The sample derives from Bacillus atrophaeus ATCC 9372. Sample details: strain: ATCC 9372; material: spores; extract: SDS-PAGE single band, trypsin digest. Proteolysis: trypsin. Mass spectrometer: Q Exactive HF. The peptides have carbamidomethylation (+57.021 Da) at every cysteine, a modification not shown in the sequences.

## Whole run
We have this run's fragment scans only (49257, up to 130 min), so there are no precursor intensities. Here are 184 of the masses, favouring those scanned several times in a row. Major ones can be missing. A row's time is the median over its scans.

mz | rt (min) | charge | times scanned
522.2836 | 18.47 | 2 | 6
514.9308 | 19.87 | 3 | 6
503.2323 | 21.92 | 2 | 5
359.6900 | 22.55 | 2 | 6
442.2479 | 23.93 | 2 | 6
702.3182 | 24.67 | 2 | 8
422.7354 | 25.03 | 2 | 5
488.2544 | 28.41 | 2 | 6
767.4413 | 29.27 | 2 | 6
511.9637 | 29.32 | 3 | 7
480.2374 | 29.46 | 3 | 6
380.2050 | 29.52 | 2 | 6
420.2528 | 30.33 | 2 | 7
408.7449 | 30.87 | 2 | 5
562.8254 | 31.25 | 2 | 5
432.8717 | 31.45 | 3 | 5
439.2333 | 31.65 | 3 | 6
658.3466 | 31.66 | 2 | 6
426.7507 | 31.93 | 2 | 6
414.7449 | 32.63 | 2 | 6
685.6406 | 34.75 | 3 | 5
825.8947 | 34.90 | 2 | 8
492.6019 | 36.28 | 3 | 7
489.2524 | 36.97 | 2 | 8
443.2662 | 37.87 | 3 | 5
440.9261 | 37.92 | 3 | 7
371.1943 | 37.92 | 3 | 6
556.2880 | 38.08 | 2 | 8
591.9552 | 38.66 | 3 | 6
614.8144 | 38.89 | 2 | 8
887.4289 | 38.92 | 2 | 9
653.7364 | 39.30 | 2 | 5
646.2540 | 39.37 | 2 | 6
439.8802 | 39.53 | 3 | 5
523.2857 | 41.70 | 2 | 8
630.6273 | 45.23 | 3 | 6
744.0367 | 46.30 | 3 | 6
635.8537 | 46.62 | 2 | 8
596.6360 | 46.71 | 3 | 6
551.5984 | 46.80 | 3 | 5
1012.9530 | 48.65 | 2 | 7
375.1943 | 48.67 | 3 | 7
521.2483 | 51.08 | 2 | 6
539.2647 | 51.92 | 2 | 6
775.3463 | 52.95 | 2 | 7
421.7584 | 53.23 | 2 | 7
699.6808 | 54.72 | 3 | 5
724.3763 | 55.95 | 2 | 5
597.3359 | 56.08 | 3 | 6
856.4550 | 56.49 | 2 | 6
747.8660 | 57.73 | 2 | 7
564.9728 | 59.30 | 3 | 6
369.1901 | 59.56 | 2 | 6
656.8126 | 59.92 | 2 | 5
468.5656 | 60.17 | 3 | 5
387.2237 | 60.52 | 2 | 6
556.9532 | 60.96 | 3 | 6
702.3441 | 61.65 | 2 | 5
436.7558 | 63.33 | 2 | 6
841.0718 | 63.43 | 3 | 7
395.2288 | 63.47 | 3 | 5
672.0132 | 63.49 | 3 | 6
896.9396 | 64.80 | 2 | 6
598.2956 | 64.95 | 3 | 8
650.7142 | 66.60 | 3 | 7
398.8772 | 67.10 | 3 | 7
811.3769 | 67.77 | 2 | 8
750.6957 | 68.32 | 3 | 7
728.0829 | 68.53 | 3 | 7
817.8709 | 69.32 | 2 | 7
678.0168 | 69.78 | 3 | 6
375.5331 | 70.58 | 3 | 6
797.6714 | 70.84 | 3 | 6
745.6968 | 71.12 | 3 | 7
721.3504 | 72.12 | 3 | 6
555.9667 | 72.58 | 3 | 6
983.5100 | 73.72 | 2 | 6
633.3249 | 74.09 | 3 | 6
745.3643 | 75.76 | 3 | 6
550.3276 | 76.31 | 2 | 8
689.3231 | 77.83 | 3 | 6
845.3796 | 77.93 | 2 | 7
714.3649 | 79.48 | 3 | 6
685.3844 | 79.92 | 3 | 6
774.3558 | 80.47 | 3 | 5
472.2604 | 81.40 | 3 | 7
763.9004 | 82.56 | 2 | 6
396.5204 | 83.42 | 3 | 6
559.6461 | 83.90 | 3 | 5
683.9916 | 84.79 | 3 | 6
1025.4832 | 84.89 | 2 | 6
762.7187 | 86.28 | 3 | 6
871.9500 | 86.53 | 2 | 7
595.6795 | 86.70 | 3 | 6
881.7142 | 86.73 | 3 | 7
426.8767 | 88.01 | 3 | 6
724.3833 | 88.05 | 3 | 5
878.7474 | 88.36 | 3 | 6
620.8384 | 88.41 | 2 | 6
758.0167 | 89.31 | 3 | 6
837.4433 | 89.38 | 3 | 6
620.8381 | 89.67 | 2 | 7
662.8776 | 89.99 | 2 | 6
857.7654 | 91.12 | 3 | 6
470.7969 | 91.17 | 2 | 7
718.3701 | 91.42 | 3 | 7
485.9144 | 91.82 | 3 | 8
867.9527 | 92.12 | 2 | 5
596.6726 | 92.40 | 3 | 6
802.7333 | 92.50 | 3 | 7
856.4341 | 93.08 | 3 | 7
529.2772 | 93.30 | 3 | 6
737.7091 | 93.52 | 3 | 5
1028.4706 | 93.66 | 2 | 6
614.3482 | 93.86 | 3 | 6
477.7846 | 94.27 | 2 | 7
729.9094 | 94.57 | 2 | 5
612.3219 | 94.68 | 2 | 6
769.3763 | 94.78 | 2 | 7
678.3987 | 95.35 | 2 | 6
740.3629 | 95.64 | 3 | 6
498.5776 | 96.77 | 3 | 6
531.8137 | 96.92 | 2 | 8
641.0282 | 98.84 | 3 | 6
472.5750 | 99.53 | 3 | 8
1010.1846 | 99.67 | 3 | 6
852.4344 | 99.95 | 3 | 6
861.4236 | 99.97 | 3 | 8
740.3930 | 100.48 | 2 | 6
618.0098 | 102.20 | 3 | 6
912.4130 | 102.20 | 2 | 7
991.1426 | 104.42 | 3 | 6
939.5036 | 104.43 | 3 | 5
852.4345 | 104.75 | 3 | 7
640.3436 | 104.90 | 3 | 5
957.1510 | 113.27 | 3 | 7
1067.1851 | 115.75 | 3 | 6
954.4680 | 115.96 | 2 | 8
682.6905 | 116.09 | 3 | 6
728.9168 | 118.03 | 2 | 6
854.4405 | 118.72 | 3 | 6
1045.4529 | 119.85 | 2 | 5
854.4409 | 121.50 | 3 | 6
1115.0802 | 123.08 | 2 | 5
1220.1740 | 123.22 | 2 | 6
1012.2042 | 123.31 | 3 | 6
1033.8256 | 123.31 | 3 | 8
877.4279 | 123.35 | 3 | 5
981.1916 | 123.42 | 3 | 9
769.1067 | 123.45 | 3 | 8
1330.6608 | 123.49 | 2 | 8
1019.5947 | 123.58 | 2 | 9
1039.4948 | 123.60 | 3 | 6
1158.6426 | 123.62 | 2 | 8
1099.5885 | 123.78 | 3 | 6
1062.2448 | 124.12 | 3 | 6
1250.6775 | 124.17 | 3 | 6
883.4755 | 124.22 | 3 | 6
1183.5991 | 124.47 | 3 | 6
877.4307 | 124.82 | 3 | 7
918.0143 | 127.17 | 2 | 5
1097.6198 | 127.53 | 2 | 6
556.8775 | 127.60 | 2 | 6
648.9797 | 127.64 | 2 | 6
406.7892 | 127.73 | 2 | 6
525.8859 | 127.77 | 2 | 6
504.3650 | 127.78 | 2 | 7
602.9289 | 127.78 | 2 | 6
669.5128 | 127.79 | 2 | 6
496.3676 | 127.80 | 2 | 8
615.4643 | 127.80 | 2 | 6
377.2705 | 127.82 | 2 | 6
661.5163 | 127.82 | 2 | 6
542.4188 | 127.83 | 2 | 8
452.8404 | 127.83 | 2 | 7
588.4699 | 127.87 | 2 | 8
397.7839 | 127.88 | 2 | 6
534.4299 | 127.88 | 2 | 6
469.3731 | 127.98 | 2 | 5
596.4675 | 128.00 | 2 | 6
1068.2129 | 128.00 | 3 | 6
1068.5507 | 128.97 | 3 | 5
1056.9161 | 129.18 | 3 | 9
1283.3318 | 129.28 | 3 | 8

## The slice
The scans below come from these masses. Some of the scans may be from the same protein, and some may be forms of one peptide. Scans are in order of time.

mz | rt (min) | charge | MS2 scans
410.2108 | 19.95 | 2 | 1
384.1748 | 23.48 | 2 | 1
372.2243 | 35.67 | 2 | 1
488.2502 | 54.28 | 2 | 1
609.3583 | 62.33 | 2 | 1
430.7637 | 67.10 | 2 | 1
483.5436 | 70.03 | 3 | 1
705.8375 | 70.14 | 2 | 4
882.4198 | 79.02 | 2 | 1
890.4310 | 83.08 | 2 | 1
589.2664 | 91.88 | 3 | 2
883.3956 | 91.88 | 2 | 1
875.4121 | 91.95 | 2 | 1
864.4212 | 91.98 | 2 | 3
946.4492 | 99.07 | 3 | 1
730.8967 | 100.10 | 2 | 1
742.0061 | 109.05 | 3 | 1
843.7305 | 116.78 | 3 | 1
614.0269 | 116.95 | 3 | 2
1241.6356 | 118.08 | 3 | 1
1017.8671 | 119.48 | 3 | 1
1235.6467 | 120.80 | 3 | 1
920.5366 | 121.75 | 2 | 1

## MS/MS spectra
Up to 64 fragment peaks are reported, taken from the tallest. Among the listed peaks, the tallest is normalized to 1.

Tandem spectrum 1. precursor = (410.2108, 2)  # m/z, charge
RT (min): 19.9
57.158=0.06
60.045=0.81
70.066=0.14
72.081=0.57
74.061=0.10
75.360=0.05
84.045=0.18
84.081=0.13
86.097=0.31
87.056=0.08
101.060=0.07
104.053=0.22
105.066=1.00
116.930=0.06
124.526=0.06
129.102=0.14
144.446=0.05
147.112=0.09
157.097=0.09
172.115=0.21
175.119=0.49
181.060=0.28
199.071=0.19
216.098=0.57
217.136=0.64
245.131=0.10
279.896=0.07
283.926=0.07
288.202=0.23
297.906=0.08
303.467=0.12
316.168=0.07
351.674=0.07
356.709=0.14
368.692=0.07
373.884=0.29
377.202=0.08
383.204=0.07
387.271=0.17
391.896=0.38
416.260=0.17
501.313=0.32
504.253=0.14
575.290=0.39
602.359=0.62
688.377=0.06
Top hit: MLAANSGR (0.98)
Identified fragments: 60.045 immonium S; 86.097 immonium L/I; 87.056 immonium N; 104.053 immonium M; 175.119 y1; 217.136 a2; 245.131 b2; 316.168 b3; 504.253 y5; 575.290 y6; 688.377 y7

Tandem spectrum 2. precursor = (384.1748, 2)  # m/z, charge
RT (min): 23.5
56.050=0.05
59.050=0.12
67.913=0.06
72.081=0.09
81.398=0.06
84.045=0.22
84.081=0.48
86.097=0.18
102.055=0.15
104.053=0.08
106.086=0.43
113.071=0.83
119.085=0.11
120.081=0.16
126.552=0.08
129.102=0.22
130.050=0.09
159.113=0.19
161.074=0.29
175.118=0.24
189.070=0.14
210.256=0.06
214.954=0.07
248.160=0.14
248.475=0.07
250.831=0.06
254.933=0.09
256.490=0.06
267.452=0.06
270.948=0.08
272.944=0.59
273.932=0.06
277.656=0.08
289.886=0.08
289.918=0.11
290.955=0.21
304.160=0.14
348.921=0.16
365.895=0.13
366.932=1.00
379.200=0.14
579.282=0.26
Top hit: GMAEMTK (0.90)
Identified fragments: 84.045 immonium E-H2O; 84.081 immonium K-NH3; 102.055 immonium E; 104.053 immonium M; 129.102 y1-H2O; 161.074 a2; 189.070 b2; 248.160 y2; 379.200 y3; 579.282 y5

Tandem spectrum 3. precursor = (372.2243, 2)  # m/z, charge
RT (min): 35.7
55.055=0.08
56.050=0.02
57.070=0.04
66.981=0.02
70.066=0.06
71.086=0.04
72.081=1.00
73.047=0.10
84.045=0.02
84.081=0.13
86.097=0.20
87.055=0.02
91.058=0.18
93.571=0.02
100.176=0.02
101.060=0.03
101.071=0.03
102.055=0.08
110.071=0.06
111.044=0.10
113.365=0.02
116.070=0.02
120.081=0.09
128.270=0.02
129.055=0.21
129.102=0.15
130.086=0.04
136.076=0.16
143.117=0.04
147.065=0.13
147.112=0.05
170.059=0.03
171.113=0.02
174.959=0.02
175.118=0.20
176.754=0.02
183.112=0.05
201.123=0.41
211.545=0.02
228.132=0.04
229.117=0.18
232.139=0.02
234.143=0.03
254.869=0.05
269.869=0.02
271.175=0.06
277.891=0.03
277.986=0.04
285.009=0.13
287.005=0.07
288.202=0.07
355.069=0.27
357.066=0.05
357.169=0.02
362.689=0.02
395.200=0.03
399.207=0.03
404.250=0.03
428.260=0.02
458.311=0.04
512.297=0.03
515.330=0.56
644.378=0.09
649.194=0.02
Top hit: VEGGIIR (0.98)
Identified fragments: 72.081 immonium V; 84.045 immonium E-H2O; 86.097 immonium L/I; 102.055 immonium E; 143.117 internal GI-CO; 171.113 internal GI; 175.118 y1; 201.123 a2; 228.132 internal GGI; 229.117 b2; 271.175 y2-NH3; 288.202 y2; 458.311 y4; 515.330 y5; 644.378 y6

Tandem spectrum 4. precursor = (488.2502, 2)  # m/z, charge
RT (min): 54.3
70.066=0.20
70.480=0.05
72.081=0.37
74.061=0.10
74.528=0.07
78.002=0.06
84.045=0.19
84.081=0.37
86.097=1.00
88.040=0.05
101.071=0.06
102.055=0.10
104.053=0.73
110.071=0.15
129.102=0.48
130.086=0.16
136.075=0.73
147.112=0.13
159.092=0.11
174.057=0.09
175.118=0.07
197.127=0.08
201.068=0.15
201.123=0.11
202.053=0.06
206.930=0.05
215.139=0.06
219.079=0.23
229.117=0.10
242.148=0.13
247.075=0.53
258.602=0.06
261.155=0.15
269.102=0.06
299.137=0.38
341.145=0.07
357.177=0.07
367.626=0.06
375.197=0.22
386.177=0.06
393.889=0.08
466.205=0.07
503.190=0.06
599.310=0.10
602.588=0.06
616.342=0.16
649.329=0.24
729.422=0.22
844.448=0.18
Top hit: MDLQLNNK (0.99)
Identified fragments: 84.045 immonium Q-NH3; 84.081 immonium K-NH3; 86.097 immonium L/I; 88.040 immonium D; 101.071 immonium Q; 104.053 immonium M; 129.102 y1-H2O; 130.086 y1-NH3; 147.112 y1; 201.123 internal DL-CO; 219.079 a2; 229.117 internal DL; 242.148 internal LQ; 247.075 b2; 261.155 y2; 357.177 internal DLQ; 375.197 y3; 599.310 y5-NH3; 616.342 y5; 729.422 y6; 844.448 y7

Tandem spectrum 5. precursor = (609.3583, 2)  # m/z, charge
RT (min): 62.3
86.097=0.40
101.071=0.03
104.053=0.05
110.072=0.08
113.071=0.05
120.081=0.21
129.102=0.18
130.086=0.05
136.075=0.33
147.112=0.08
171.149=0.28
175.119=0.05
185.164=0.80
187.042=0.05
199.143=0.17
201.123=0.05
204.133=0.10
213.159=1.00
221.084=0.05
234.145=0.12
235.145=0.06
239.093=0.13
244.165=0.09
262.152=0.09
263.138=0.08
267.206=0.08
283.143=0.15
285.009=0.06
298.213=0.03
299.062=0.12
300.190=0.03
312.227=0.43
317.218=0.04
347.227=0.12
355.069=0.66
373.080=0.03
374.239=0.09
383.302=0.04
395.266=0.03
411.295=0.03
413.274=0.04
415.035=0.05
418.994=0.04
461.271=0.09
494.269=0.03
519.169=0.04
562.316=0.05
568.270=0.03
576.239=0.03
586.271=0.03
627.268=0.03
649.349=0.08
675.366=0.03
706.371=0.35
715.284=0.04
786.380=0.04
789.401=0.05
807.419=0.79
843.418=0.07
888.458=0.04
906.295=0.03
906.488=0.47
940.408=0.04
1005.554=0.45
Top hit: LVVVTGSTSGIGK (0.99)
Identified fragments: 86.097 immonium L/I; 129.102 y1-H2O; 130.086 y1-NH3; 147.112 y1; 171.149 internal VV-CO; 185.164 a2; 199.143 internal VV; 201.123 internal VT; 204.133 y2; 213.159 b2; 298.213 internal VVV; 300.190 y3-NH3; 312.227 b3; 317.218 y3; 374.239 y4; 383.302 a4; 411.295 b4; 461.271 y5; 562.316 y6; 649.349 y7; 706.371 y8; 789.401 y9-H2O; 807.419 y9; 906.488 y10; 1005.554 y11

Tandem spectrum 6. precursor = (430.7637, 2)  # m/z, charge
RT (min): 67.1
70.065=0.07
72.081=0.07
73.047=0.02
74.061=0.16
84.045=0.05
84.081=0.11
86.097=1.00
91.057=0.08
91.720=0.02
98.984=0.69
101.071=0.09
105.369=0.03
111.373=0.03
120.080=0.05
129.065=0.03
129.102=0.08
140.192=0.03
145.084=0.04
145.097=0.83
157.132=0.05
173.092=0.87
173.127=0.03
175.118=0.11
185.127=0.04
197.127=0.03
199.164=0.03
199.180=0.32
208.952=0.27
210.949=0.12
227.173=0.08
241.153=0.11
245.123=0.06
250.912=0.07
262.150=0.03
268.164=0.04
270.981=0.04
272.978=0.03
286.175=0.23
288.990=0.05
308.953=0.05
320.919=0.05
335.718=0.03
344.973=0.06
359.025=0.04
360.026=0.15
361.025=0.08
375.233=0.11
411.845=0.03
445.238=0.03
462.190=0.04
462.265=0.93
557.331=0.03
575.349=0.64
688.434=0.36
Top hit: TALISLSR (0.99)
Identified fragments: 74.061 a1; 86.097 immonium L/I; 145.097 a2; 157.132 internal AL-CO; 173.092 b2; 175.118 y1; 185.127 internal AL; 199.180 internal LI-CO; 227.173 internal LI; 245.123 y2-NH3; 262.150 y2; 268.164 b3-H2O; 286.175 b3; 335.718 y6-H2O++; 375.233 y3; 445.238 y4-NH3; 462.265 y4; 575.349 y5; 688.434 y6

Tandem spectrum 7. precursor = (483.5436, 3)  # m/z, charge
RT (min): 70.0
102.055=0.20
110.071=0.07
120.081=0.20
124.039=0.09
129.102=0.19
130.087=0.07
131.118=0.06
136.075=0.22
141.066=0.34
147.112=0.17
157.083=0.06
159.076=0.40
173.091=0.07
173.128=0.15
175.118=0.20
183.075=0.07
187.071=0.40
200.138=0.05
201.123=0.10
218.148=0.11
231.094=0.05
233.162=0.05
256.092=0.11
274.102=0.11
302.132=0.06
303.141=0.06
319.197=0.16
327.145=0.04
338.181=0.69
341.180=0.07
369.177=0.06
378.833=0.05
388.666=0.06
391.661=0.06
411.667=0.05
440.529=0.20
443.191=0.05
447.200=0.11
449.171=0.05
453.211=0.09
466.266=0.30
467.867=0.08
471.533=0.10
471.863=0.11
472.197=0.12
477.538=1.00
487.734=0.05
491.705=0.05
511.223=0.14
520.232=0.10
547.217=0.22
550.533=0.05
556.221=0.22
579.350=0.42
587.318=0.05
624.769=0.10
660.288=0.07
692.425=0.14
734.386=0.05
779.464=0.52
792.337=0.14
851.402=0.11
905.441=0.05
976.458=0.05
Top hit: EANCVVVSVDYR + a calcium ion in place of two protons (+37.947 Da) (site open) (0.90)
Identified fragments: 102.055 a1; 136.075 immonium Y; 173.091 a2; 175.118 y1; 183.075 b2-H2O; 338.181 y2; 378.833 y9+++; 388.666 y6++; 440.529 y11+++; 477.538 prec-H2O+++; 487.734 y8++; 556.221 b5-H2O; 624.769 y10++; 660.288 y11++

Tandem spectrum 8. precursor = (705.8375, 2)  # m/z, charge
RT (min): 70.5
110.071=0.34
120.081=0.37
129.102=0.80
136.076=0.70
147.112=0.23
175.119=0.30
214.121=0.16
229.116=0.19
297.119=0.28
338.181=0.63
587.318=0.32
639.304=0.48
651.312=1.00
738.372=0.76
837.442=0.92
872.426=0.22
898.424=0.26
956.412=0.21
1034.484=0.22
Top hit: EANCVVVSVDYR (0.90)
Identified fragments: 136.076 immonium Y; 175.119 y1; 297.119 b3-H2O; 338.181 y2; 639.304 y5; 738.372 y6; 837.442 y7

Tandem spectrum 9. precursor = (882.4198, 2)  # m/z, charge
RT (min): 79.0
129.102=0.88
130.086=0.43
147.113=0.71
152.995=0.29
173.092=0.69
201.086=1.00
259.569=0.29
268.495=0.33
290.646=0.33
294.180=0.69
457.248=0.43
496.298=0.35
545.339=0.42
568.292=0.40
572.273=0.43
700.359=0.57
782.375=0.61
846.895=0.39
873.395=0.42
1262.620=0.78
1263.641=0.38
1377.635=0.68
Top hit: AEGQDTNTFVKDYFK selected as M+1 (0.98)
Identified fragments: 129.102 y1-H2O; 130.086 y1-NH3; 147.113 y1; 173.092 a2; 201.086 b2; 294.180 y2; 457.248 y3; 572.273 y4; 700.359 y5; 873.395 prec-NH3++; 1262.620 y10

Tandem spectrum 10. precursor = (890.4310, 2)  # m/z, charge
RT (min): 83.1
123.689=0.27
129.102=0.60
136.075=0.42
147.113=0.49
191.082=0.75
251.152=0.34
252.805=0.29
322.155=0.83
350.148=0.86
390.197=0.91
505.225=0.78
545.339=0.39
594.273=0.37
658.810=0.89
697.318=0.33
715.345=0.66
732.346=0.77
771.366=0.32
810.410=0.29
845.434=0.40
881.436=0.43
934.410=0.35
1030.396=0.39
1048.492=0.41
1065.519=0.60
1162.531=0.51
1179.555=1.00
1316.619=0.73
Top hit: unknown

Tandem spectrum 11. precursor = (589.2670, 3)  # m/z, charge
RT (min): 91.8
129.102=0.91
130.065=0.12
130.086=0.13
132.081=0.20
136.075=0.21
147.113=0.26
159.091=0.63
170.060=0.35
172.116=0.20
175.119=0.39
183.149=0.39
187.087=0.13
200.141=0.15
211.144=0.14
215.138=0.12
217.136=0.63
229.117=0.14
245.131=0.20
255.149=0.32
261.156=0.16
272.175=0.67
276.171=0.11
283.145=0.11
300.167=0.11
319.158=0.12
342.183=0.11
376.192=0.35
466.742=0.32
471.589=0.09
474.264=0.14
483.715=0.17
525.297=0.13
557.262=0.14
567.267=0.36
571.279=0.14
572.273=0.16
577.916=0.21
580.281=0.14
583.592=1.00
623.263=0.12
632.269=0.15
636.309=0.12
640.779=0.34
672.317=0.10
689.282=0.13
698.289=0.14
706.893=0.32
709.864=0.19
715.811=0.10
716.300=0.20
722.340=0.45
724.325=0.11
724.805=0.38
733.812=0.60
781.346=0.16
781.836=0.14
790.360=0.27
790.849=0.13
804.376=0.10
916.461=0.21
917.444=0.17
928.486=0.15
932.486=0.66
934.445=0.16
Top hit: WIADNAEPLNIDSNR, carrying a calcium ion in place of two protons (+37.947 Da) at an undetermined site (0.90)
Identified fragments: 159.091 immonium W; 175.119 y1; 272.175 a2; 300.167 b2; 376.192 y3; 483.715 y8++; 583.592 prec-NH3+++; 632.269 y11-NH3++; 640.779 y11++; 689.282 y12-H2O++; 698.289 y12++; 724.805 y13-H2O++; 733.812 y13++; 781.346 y14-H2O++; 781.836 y14-NH3++; 790.360 y14++

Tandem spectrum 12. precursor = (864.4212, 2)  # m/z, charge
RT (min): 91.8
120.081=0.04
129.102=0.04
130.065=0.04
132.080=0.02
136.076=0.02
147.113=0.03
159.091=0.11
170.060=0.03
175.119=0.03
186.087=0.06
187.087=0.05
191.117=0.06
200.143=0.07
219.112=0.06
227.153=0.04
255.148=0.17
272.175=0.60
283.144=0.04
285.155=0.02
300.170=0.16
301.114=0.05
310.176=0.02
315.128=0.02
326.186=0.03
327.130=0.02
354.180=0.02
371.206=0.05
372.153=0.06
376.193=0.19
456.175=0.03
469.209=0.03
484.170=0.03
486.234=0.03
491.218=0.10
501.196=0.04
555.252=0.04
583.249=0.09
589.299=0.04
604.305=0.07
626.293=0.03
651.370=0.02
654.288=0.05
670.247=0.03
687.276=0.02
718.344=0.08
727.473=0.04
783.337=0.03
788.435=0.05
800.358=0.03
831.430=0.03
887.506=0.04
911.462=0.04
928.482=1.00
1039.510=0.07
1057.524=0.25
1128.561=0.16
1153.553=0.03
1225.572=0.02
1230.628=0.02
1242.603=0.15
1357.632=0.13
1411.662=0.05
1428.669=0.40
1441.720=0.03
Relative to scan 11, this peptide measures about 37.95 Da lighter. Shared peaks include that scan's b2, y1 and y3.
Top hit: WIADNAEPLNIDSNR (0.99)
Identified fragments: 159.091 immonium W; 175.119 y1; 186.087 internal NA; 272.175 a2; 300.170 b2; 301.114 internal ADN; 315.128 internal NAE; 371.206 b3; 372.153 internal ADNA; 376.193 y3; 486.234 b4; 491.218 y4; 583.249 b5-NH3; 604.305 y5; 654.288 b6-NH3; 718.344 y6; 800.358 b7; 831.430 y7; 911.462 y8-NH3; 928.482 y8; 1039.510 y9-H2O; 1057.524 y9; 1128.561 y10; 1225.572 y11-NH3; 1242.603 y11; 1357.632 y12; 1428.669 y13

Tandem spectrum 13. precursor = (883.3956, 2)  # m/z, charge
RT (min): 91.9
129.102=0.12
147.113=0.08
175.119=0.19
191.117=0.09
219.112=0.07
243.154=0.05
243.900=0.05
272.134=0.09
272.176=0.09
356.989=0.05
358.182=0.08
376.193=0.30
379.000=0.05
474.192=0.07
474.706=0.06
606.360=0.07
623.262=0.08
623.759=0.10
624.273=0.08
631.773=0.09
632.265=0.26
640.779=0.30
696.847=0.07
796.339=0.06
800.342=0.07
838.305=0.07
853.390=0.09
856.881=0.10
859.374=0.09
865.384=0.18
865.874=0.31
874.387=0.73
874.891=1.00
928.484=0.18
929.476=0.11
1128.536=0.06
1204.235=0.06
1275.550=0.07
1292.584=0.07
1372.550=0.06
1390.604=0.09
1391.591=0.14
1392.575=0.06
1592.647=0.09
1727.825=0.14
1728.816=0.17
Top hit: WIADNAEPLNIDSNR and a calcium ion in place of two protons (+37.947 Da), position not fixed by the fragments (0.25)
Identified fragments: 175.119 y1; 272.134 y2-NH3; 272.176 a2; 358.182 y3-H2O; 376.193 y3; 474.192 y4-NH3; 838.305 b7; 874.387 prec-H2O++; 874.891 prec-NH3++; 928.484 y8; 1275.550 b11; 1390.604 b12

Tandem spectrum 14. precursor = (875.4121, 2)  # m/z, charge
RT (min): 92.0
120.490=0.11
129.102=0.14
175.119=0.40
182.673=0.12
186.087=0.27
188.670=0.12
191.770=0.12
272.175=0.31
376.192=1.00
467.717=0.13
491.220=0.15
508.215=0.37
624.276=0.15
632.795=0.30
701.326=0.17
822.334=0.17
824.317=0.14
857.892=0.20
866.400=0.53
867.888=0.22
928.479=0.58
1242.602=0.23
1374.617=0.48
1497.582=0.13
Top hit: WIADNAEPLNIDSNR + a sodium ion in place of a proton (+21.982 Da) (site open) (0.40)
Identified fragments: 175.119 y1; 186.087 internal NA; 272.175 a2; 376.192 y3; 491.220 y4; 508.215 b4; 701.326 y6-NH3; 822.334 b7; 866.400 prec-H2O++; 928.479 y8; 1242.602 y11; 1374.617 b12

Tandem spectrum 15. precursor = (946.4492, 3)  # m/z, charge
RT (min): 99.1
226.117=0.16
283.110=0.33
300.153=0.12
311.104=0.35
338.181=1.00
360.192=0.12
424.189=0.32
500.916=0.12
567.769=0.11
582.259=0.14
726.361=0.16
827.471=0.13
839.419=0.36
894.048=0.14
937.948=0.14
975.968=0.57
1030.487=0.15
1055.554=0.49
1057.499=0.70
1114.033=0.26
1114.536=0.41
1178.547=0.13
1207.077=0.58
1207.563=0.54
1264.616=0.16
Top hit: M(+15.99)YLGEIYGTDNIPAYAAPARAEDYR selected as M+1 (0.90)
Identified fragments: 283.110 a2; 300.153 internal LGE; 311.104 b2; 338.181 y2; 360.192 b3-CH4SO; 424.189 b3; 582.259 y4; 839.419 y15++; 975.968 y18++; 1057.499 y19++; 1114.033 y20++; 1114.536 y20++ 13C; 1178.547 y21++; 1207.077 y22++; 1264.616 y11-H2O

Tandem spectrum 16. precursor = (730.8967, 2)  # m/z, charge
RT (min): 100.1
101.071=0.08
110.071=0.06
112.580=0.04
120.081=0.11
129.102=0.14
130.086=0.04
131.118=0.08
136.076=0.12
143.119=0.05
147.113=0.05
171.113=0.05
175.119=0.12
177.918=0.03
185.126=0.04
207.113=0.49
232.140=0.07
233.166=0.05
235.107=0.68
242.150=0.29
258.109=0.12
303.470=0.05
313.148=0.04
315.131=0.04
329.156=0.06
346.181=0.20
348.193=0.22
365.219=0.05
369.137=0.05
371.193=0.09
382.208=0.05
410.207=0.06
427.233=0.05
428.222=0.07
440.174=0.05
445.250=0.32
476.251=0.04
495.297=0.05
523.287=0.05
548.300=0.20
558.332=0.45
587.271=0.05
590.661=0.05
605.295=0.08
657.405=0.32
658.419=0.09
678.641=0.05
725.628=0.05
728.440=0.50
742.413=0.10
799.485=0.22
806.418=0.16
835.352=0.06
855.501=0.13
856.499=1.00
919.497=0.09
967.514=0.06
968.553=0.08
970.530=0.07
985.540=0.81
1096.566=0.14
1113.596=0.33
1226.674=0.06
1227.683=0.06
Top hit: SFLQEGAAVIVNGR (0.99)
Identified fragments: 101.071 immonium Q; 120.081 immonium F; 143.119 internal AV-CO; 171.113 internal AV; 175.119 y1; 207.113 a2; 232.140 y2; 235.107 b2; 242.150 internal LQ; 258.109 internal QE; 315.131 internal QEG; 329.156 y3-NH3; 346.181 y3; 348.193 b3; 371.193 internal LQE; 428.222 y4-NH3; 445.250 y4; 476.251 b4; 548.300 y11-H2O++; 558.332 y5; 587.271 b5-H2O; 605.295 b5; 657.405 y6; 728.440 y7; 799.485 y8; 856.499 y9; 967.514 y10-H2O; 985.540 y10; 1096.566 y11-NH3; 1113.596 y11; 1226.674 y12; 1227.683 y12 13C

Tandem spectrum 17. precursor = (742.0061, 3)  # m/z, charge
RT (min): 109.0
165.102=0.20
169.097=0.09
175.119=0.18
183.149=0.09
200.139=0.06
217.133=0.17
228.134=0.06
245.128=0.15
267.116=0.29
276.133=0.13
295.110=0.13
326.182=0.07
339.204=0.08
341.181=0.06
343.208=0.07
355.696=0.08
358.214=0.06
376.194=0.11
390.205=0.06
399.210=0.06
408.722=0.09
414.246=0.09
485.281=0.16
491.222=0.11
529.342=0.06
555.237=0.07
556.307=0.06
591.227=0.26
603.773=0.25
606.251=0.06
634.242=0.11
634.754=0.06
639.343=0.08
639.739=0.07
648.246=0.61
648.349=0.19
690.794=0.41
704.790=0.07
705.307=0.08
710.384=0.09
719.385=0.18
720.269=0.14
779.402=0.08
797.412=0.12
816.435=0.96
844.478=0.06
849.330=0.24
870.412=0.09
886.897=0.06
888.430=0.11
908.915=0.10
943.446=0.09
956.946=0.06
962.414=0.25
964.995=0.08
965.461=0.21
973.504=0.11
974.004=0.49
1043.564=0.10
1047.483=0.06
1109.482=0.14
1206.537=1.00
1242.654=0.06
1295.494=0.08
Top hit: MYLGEIYGTDNIPAYAAPAR and a calcium ion in place of two protons (+37.947 Da), position not fixed by the fragments (0.90)
Identified fragments: 175.119 y1; 267.116 a2; 295.110 b2; 326.182 y3-NH3; 343.208 y3; 408.722 y8++; 414.246 y4; 485.281 y5; 648.349 y6; 719.385 y7; 816.435 y8; 870.412 b7; 908.915 y17++; 956.946 y18-NH3++; 965.461 y18++; 1043.564 y10; 1295.494 b11

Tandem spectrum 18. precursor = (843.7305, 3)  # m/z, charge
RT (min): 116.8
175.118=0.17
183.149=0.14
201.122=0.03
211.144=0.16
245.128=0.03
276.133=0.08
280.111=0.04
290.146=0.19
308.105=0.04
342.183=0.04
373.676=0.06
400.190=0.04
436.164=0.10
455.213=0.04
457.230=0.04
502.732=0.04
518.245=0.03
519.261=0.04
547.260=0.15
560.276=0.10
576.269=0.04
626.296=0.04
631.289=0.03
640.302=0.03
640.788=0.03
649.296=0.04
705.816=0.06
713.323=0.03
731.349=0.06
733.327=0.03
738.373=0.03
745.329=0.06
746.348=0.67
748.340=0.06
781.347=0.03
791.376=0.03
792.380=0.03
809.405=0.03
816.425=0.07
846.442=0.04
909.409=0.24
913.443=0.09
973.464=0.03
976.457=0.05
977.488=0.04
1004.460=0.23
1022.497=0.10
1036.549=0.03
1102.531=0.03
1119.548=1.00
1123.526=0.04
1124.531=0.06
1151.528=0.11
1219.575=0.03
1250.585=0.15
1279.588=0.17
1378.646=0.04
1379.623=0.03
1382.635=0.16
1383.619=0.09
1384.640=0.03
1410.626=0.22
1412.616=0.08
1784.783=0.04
Top hit: DRQFPSICFQMPLYPMIDDR (0.99)
Identified fragments: 175.118 y1; 183.149 internal PL-CO; 201.122 internal SI; 211.144 internal PL; 245.128 internal FP; 276.133 internal QF; 280.111 internal CF-CO; 290.146 y2; 308.105 internal CF; 342.183 internal MPL; 373.676 y6++; 400.190 b3; 436.164 internal CFQ; 455.213 y7++; 502.732 b8++; 547.260 b4; 560.276 y9++; 576.269 b9++; 626.296 b5-H2O; 631.289 y5-H2O; 640.302 b10++; 649.296 y5; 705.816 b11++; 731.349 b6; 733.327 internal PSICFQ; 745.329 b12-H2O++; 746.348 y6; 909.409 y7; 1004.460 b8; 1022.497 y8; 1102.531 y9-NH3; 1119.548 y9; 1123.526 a9; 1124.531 a9 13C; 1151.528 b9; 1250.585 y10; 1279.588 b10; 1378.646 y11; 1382.635 a11; 1410.626 b11

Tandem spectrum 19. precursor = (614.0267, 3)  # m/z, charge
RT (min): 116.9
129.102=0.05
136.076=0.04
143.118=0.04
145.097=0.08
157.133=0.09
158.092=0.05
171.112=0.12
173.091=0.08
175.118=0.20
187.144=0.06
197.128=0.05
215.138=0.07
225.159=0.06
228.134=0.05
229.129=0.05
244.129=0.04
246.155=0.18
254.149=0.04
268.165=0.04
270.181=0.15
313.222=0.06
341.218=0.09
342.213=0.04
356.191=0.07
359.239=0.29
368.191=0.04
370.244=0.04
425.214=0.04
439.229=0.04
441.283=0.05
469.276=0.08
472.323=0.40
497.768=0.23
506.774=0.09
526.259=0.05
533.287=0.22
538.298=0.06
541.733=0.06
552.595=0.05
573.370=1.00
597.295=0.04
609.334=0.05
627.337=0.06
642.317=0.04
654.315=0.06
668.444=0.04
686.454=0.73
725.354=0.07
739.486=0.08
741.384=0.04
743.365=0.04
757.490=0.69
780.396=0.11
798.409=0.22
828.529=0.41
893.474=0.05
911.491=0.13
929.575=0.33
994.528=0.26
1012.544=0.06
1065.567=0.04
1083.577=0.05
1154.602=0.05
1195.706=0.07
Top hit: IGVAGASAGGGLTAALTLLAR (0.99)
Identified fragments: 143.118 a2; 145.097 internal TA-CO; 158.092 y1-NH3; 171.112 b2; 173.091 internal TA; 175.118 y1; 187.144 internal LT-CO; 197.128 internal LT-H2O; 215.138 internal LT; 228.134 internal GVA; 229.129 y2-NH3; 244.129 internal TAA; 246.155 y2; 270.181 b3; 313.222 a4; 341.218 b4; 342.213 y3-NH3; 359.239 y3; 370.244 y7-H2O++; 441.283 a6; 469.276 b6; 472.323 y4; 538.298 b7-H2O; 573.370 y5; 609.334 b8-H2O; 668.444 y6-H2O; 686.454 y6; 739.486 y7-H2O; 741.384 b10; 757.490 y7; 780.396 b11-H2O; 798.409 b11; 828.529 y8; 893.474 b12-H2O; 911.491 b12; 929.575 y9; 994.528 b13-H2O; 1012.544 b13; 1065.567 b14-H2O; 1083.577 b14; 1154.602 b15; 1195.706 y13-H2O

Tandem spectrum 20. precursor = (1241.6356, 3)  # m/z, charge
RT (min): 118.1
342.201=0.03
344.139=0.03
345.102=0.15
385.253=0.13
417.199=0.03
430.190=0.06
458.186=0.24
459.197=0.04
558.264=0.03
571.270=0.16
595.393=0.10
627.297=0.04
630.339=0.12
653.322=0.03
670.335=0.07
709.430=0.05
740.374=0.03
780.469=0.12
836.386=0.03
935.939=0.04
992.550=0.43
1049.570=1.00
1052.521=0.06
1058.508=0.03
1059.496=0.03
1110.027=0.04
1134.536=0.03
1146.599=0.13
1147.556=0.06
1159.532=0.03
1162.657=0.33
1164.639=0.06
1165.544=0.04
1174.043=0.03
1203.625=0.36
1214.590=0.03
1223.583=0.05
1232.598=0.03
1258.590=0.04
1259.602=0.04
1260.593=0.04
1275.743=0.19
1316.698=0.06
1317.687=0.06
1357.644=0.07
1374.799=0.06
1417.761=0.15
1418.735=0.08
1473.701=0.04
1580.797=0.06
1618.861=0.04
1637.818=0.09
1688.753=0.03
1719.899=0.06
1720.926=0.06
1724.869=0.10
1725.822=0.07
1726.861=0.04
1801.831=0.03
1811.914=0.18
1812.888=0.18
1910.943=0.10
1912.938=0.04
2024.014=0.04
Top hit: EEISQM(+15.99)RPATVVDESLSLTDEVILGPDANPLPLR selected as M+2 (0.90)
Identified fragments: 342.201 internal EVI; 385.253 y3; 459.197 b4; 571.270 b10-H2O++; 595.393 y5; 670.335 b12-H2O++; 709.430 y6; 780.469 y7; 836.386 b15-NH3++; 935.939 b17-H2O++; 992.550 y9; 1049.570 y10; 1058.508 b9; 1159.532 b10; 1162.657 y11; 1165.544 b21-NH3++; 1174.043 b21++; 1214.590 b22-H2O++; 1223.583 b22++; 1258.590 b11; 1259.602 b11 13C; 1275.743 y12; 1357.644 b12; 1374.799 y13; 1618.861 y15; 1688.753 b15; 1719.899 y16; 1801.831 b16

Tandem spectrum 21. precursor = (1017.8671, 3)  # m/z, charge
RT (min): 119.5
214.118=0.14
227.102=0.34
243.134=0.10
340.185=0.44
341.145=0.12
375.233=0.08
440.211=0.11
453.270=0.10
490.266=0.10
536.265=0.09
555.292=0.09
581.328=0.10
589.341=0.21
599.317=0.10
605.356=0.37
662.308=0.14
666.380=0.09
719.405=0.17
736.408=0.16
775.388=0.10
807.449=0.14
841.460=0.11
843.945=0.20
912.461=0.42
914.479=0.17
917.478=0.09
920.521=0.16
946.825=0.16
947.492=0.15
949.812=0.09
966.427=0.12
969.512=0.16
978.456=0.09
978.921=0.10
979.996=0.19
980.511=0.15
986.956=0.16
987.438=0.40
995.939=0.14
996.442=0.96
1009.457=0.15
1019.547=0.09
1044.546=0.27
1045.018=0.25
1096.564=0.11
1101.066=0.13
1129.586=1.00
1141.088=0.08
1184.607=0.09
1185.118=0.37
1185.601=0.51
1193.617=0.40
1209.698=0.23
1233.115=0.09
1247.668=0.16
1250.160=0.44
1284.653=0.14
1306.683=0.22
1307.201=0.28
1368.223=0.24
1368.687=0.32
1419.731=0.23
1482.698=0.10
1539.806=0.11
Top hit: VNPELLQGLEMFQDLDLRPENLQAIR (0.90)
Identified fragments: 214.118 b2; 340.185 internal PEL; 341.145 internal NPE; 440.211 b4; 453.270 internal PELL; 536.265 b5-NH3; 581.328 internal PELLQ; 605.356 y10++; 666.380 b6; 719.405 y12++; 914.479 y15++; 946.825 y24+++; 979.996 y16++; 1044.546 y17++; 1096.564 b19-NH3++; 1101.066 y18++; 1129.586 y19++; 1184.607 y20-H2O++; 1185.118 y20-NH3++; 1193.617 y20++; 1209.698 y10; 1250.160 y21++; 1306.683 y22++; 1419.731 y24++; 1482.698 b13-NH3

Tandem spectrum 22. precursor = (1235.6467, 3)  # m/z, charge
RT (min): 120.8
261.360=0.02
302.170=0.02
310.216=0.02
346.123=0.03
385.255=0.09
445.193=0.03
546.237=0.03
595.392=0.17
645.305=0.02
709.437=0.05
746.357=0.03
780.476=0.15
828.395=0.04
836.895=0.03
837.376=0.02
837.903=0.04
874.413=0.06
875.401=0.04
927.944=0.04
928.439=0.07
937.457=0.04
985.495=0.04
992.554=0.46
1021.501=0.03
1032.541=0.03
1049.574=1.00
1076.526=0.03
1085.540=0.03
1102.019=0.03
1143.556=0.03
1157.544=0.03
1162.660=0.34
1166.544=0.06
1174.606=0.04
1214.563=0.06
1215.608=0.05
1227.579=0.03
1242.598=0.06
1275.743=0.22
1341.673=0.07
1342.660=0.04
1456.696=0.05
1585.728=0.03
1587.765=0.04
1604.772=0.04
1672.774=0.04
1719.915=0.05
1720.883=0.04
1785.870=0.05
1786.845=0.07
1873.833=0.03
Top hit: EEISQMRPATVVDESLSLTDEVILGPDANPLPLR (0.90)
Identified fragments: 302.170 internal SLT; 346.123 internal TDE; 385.255 y3; 445.193 internal DESL; 595.392 y5; 709.437 y6; 780.476 y7; 828.395 b15-NH3++; 836.895 b15++; 874.413 b7; 927.944 b17-H2O++; 928.439 b17-NH3++; 992.554 y9; 1032.541 y10-NH3; 1049.574 y10; 1143.556 b10; 1157.544 b21-NH3++; 1162.660 y11; 1215.608 b22++; 1242.598 b11; 1275.743 y12; 1341.673 b12; 1456.696 b13; 1585.728 b14; 1672.774 b15; 1719.915 y16; 1785.870 b16

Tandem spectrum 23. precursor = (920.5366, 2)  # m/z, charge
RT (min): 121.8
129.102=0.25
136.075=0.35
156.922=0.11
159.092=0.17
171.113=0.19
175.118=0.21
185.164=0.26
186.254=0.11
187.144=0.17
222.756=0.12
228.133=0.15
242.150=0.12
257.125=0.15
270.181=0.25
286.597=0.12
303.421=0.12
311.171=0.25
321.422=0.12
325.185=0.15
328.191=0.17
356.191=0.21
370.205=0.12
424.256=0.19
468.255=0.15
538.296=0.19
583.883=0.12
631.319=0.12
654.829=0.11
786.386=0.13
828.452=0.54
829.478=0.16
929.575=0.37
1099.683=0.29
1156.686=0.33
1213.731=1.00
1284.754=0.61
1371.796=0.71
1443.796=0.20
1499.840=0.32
The same neutral mass as scan 19, at another charge, but 5 min later. Recurring here: that scan's b2, b3, y1 and y9.
Top hit: IGVAGASAGGGLTAALTLLAR (0.99)
Identified fragments: 171.113 b2; 175.118 y1; 228.133 internal GVA; 270.181 b3; 538.296 b7-H2O; 929.575 y9; 1099.683 y11; 1156.686 y12; 1213.731 y13; 1284.754 y14; 1371.796 y15; 1499.840 y17

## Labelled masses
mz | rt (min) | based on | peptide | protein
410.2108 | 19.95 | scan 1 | MLAANSGR | Oxidoreductase (A0ABM5M0Z2)
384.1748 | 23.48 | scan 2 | GMAEMTK | Oxidoreductase (A0ABM5M0Z2)
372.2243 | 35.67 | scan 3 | VEGGIIR | Oxidoreductase (A0ABM5M0Z2)
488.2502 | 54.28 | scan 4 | MDLQLNNK | Oxidoreductase (A0ABM5M0Z2)
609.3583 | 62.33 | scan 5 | LVVVTGSTSGIGK | Oxidoreductase (A0ABM5M0Z2)
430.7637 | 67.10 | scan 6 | TALISLSR | Oxidoreductase (A0ABM5M0Z2)
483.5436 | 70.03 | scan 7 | EANCVVVSVDYR + a calcium ion in place of two protons (+37.947 Da) (site open) | Carboxylesterase (A0ABN3ZDQ0)
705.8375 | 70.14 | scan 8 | EANCVVVSVDYR | Carboxylesterase (A0ABN3ZDQ0)
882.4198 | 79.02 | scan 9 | AEGQDTNTFVKDYFK selected as M+1 | Oxidoreductase (A0ABM5M0Z2)
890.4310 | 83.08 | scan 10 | no label | -
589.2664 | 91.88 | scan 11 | WIADNAEPLNIDSNR + a calcium ion in place of two protons (+37.947 Da) (site open) | Carboxylesterase (A0ABN3ZDQ0)
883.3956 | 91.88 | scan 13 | WIADNAEPLNIDSNR + a calcium ion in place of two protons (+37.947 Da) (site open) (only a guess) | Carboxylesterase (A0ABN3ZDQ0), if the peptide is right
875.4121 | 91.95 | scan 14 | WIADNAEPLNIDSNR plus a sodium ion in place of a proton (+21.982 Da), site not determined (only a guess) | Carboxylesterase (A0ABN3ZDQ0), if the peptide is right
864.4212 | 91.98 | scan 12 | WIADNAEPLNIDSNR | Carboxylesterase (A0ABN3ZDQ0)
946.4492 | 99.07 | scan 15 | M(+15.99)YLGEIYGTDNIPAYAAPARAEDYR selected as M+1 | Carboxylesterase (A0ABN3ZDQ0)
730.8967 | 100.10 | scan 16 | SFLQEGAAVIVNGR | Oxidoreductase (A0ABM5M0Z2)
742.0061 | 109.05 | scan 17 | MYLGEIYGTDNIPAYAAPAR + a calcium ion in place of two protons (+37.947 Da) (site open) | Carboxylesterase (A0ABN3ZDQ0)
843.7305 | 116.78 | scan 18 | DRQFPSICFQMPLYPMIDDR | Carboxylesterase (A0ABN3ZDQ0)
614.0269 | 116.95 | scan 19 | IGVAGASAGGGLTAALTLLAR | Carboxylesterase (A0ABN3ZDQ0)
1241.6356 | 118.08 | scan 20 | EEISQM(+15.99)RPATVVDESLSLTDEVILGPDANPLPLR selected as M+2 | Carboxylesterase (A0ABN3ZDQ0)
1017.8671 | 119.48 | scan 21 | VNPELLQGLEMFQDLDLRPENLQAIR | Carboxylesterase (A0ABN3ZDQ0)
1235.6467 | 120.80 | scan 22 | EEISQMRPATVVDESLSLTDEVILGPDANPLPLR | Carboxylesterase (A0ABN3ZDQ0)
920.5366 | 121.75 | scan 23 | IGVAGASAGGGLTAALTLLAR | Carboxylesterase (A0ABN3ZDQ0)

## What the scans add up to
- Scans 1, 2, 3, 4, 5, 6, 9 and 16: 8 peptides of Oxidoreductase (BATR1942_14520, A0ABM5M0Z2). These scans cover residues 1-21, 26-39, 128-135, 159-173, 202-216 and 255-261 of its 263 residues.
- Scans 7, 8, 11, 12, 15, 17, 18, 19, 20, 21, 22 and 23: 8 peptides of Carboxylesterase (BATR1942_06670, A0ABN3ZDQ0). These scans cover residues 5-64, 104-115, 135-190 and 216-240 of its 318 residues. Scans 13 and 14 may belong here too.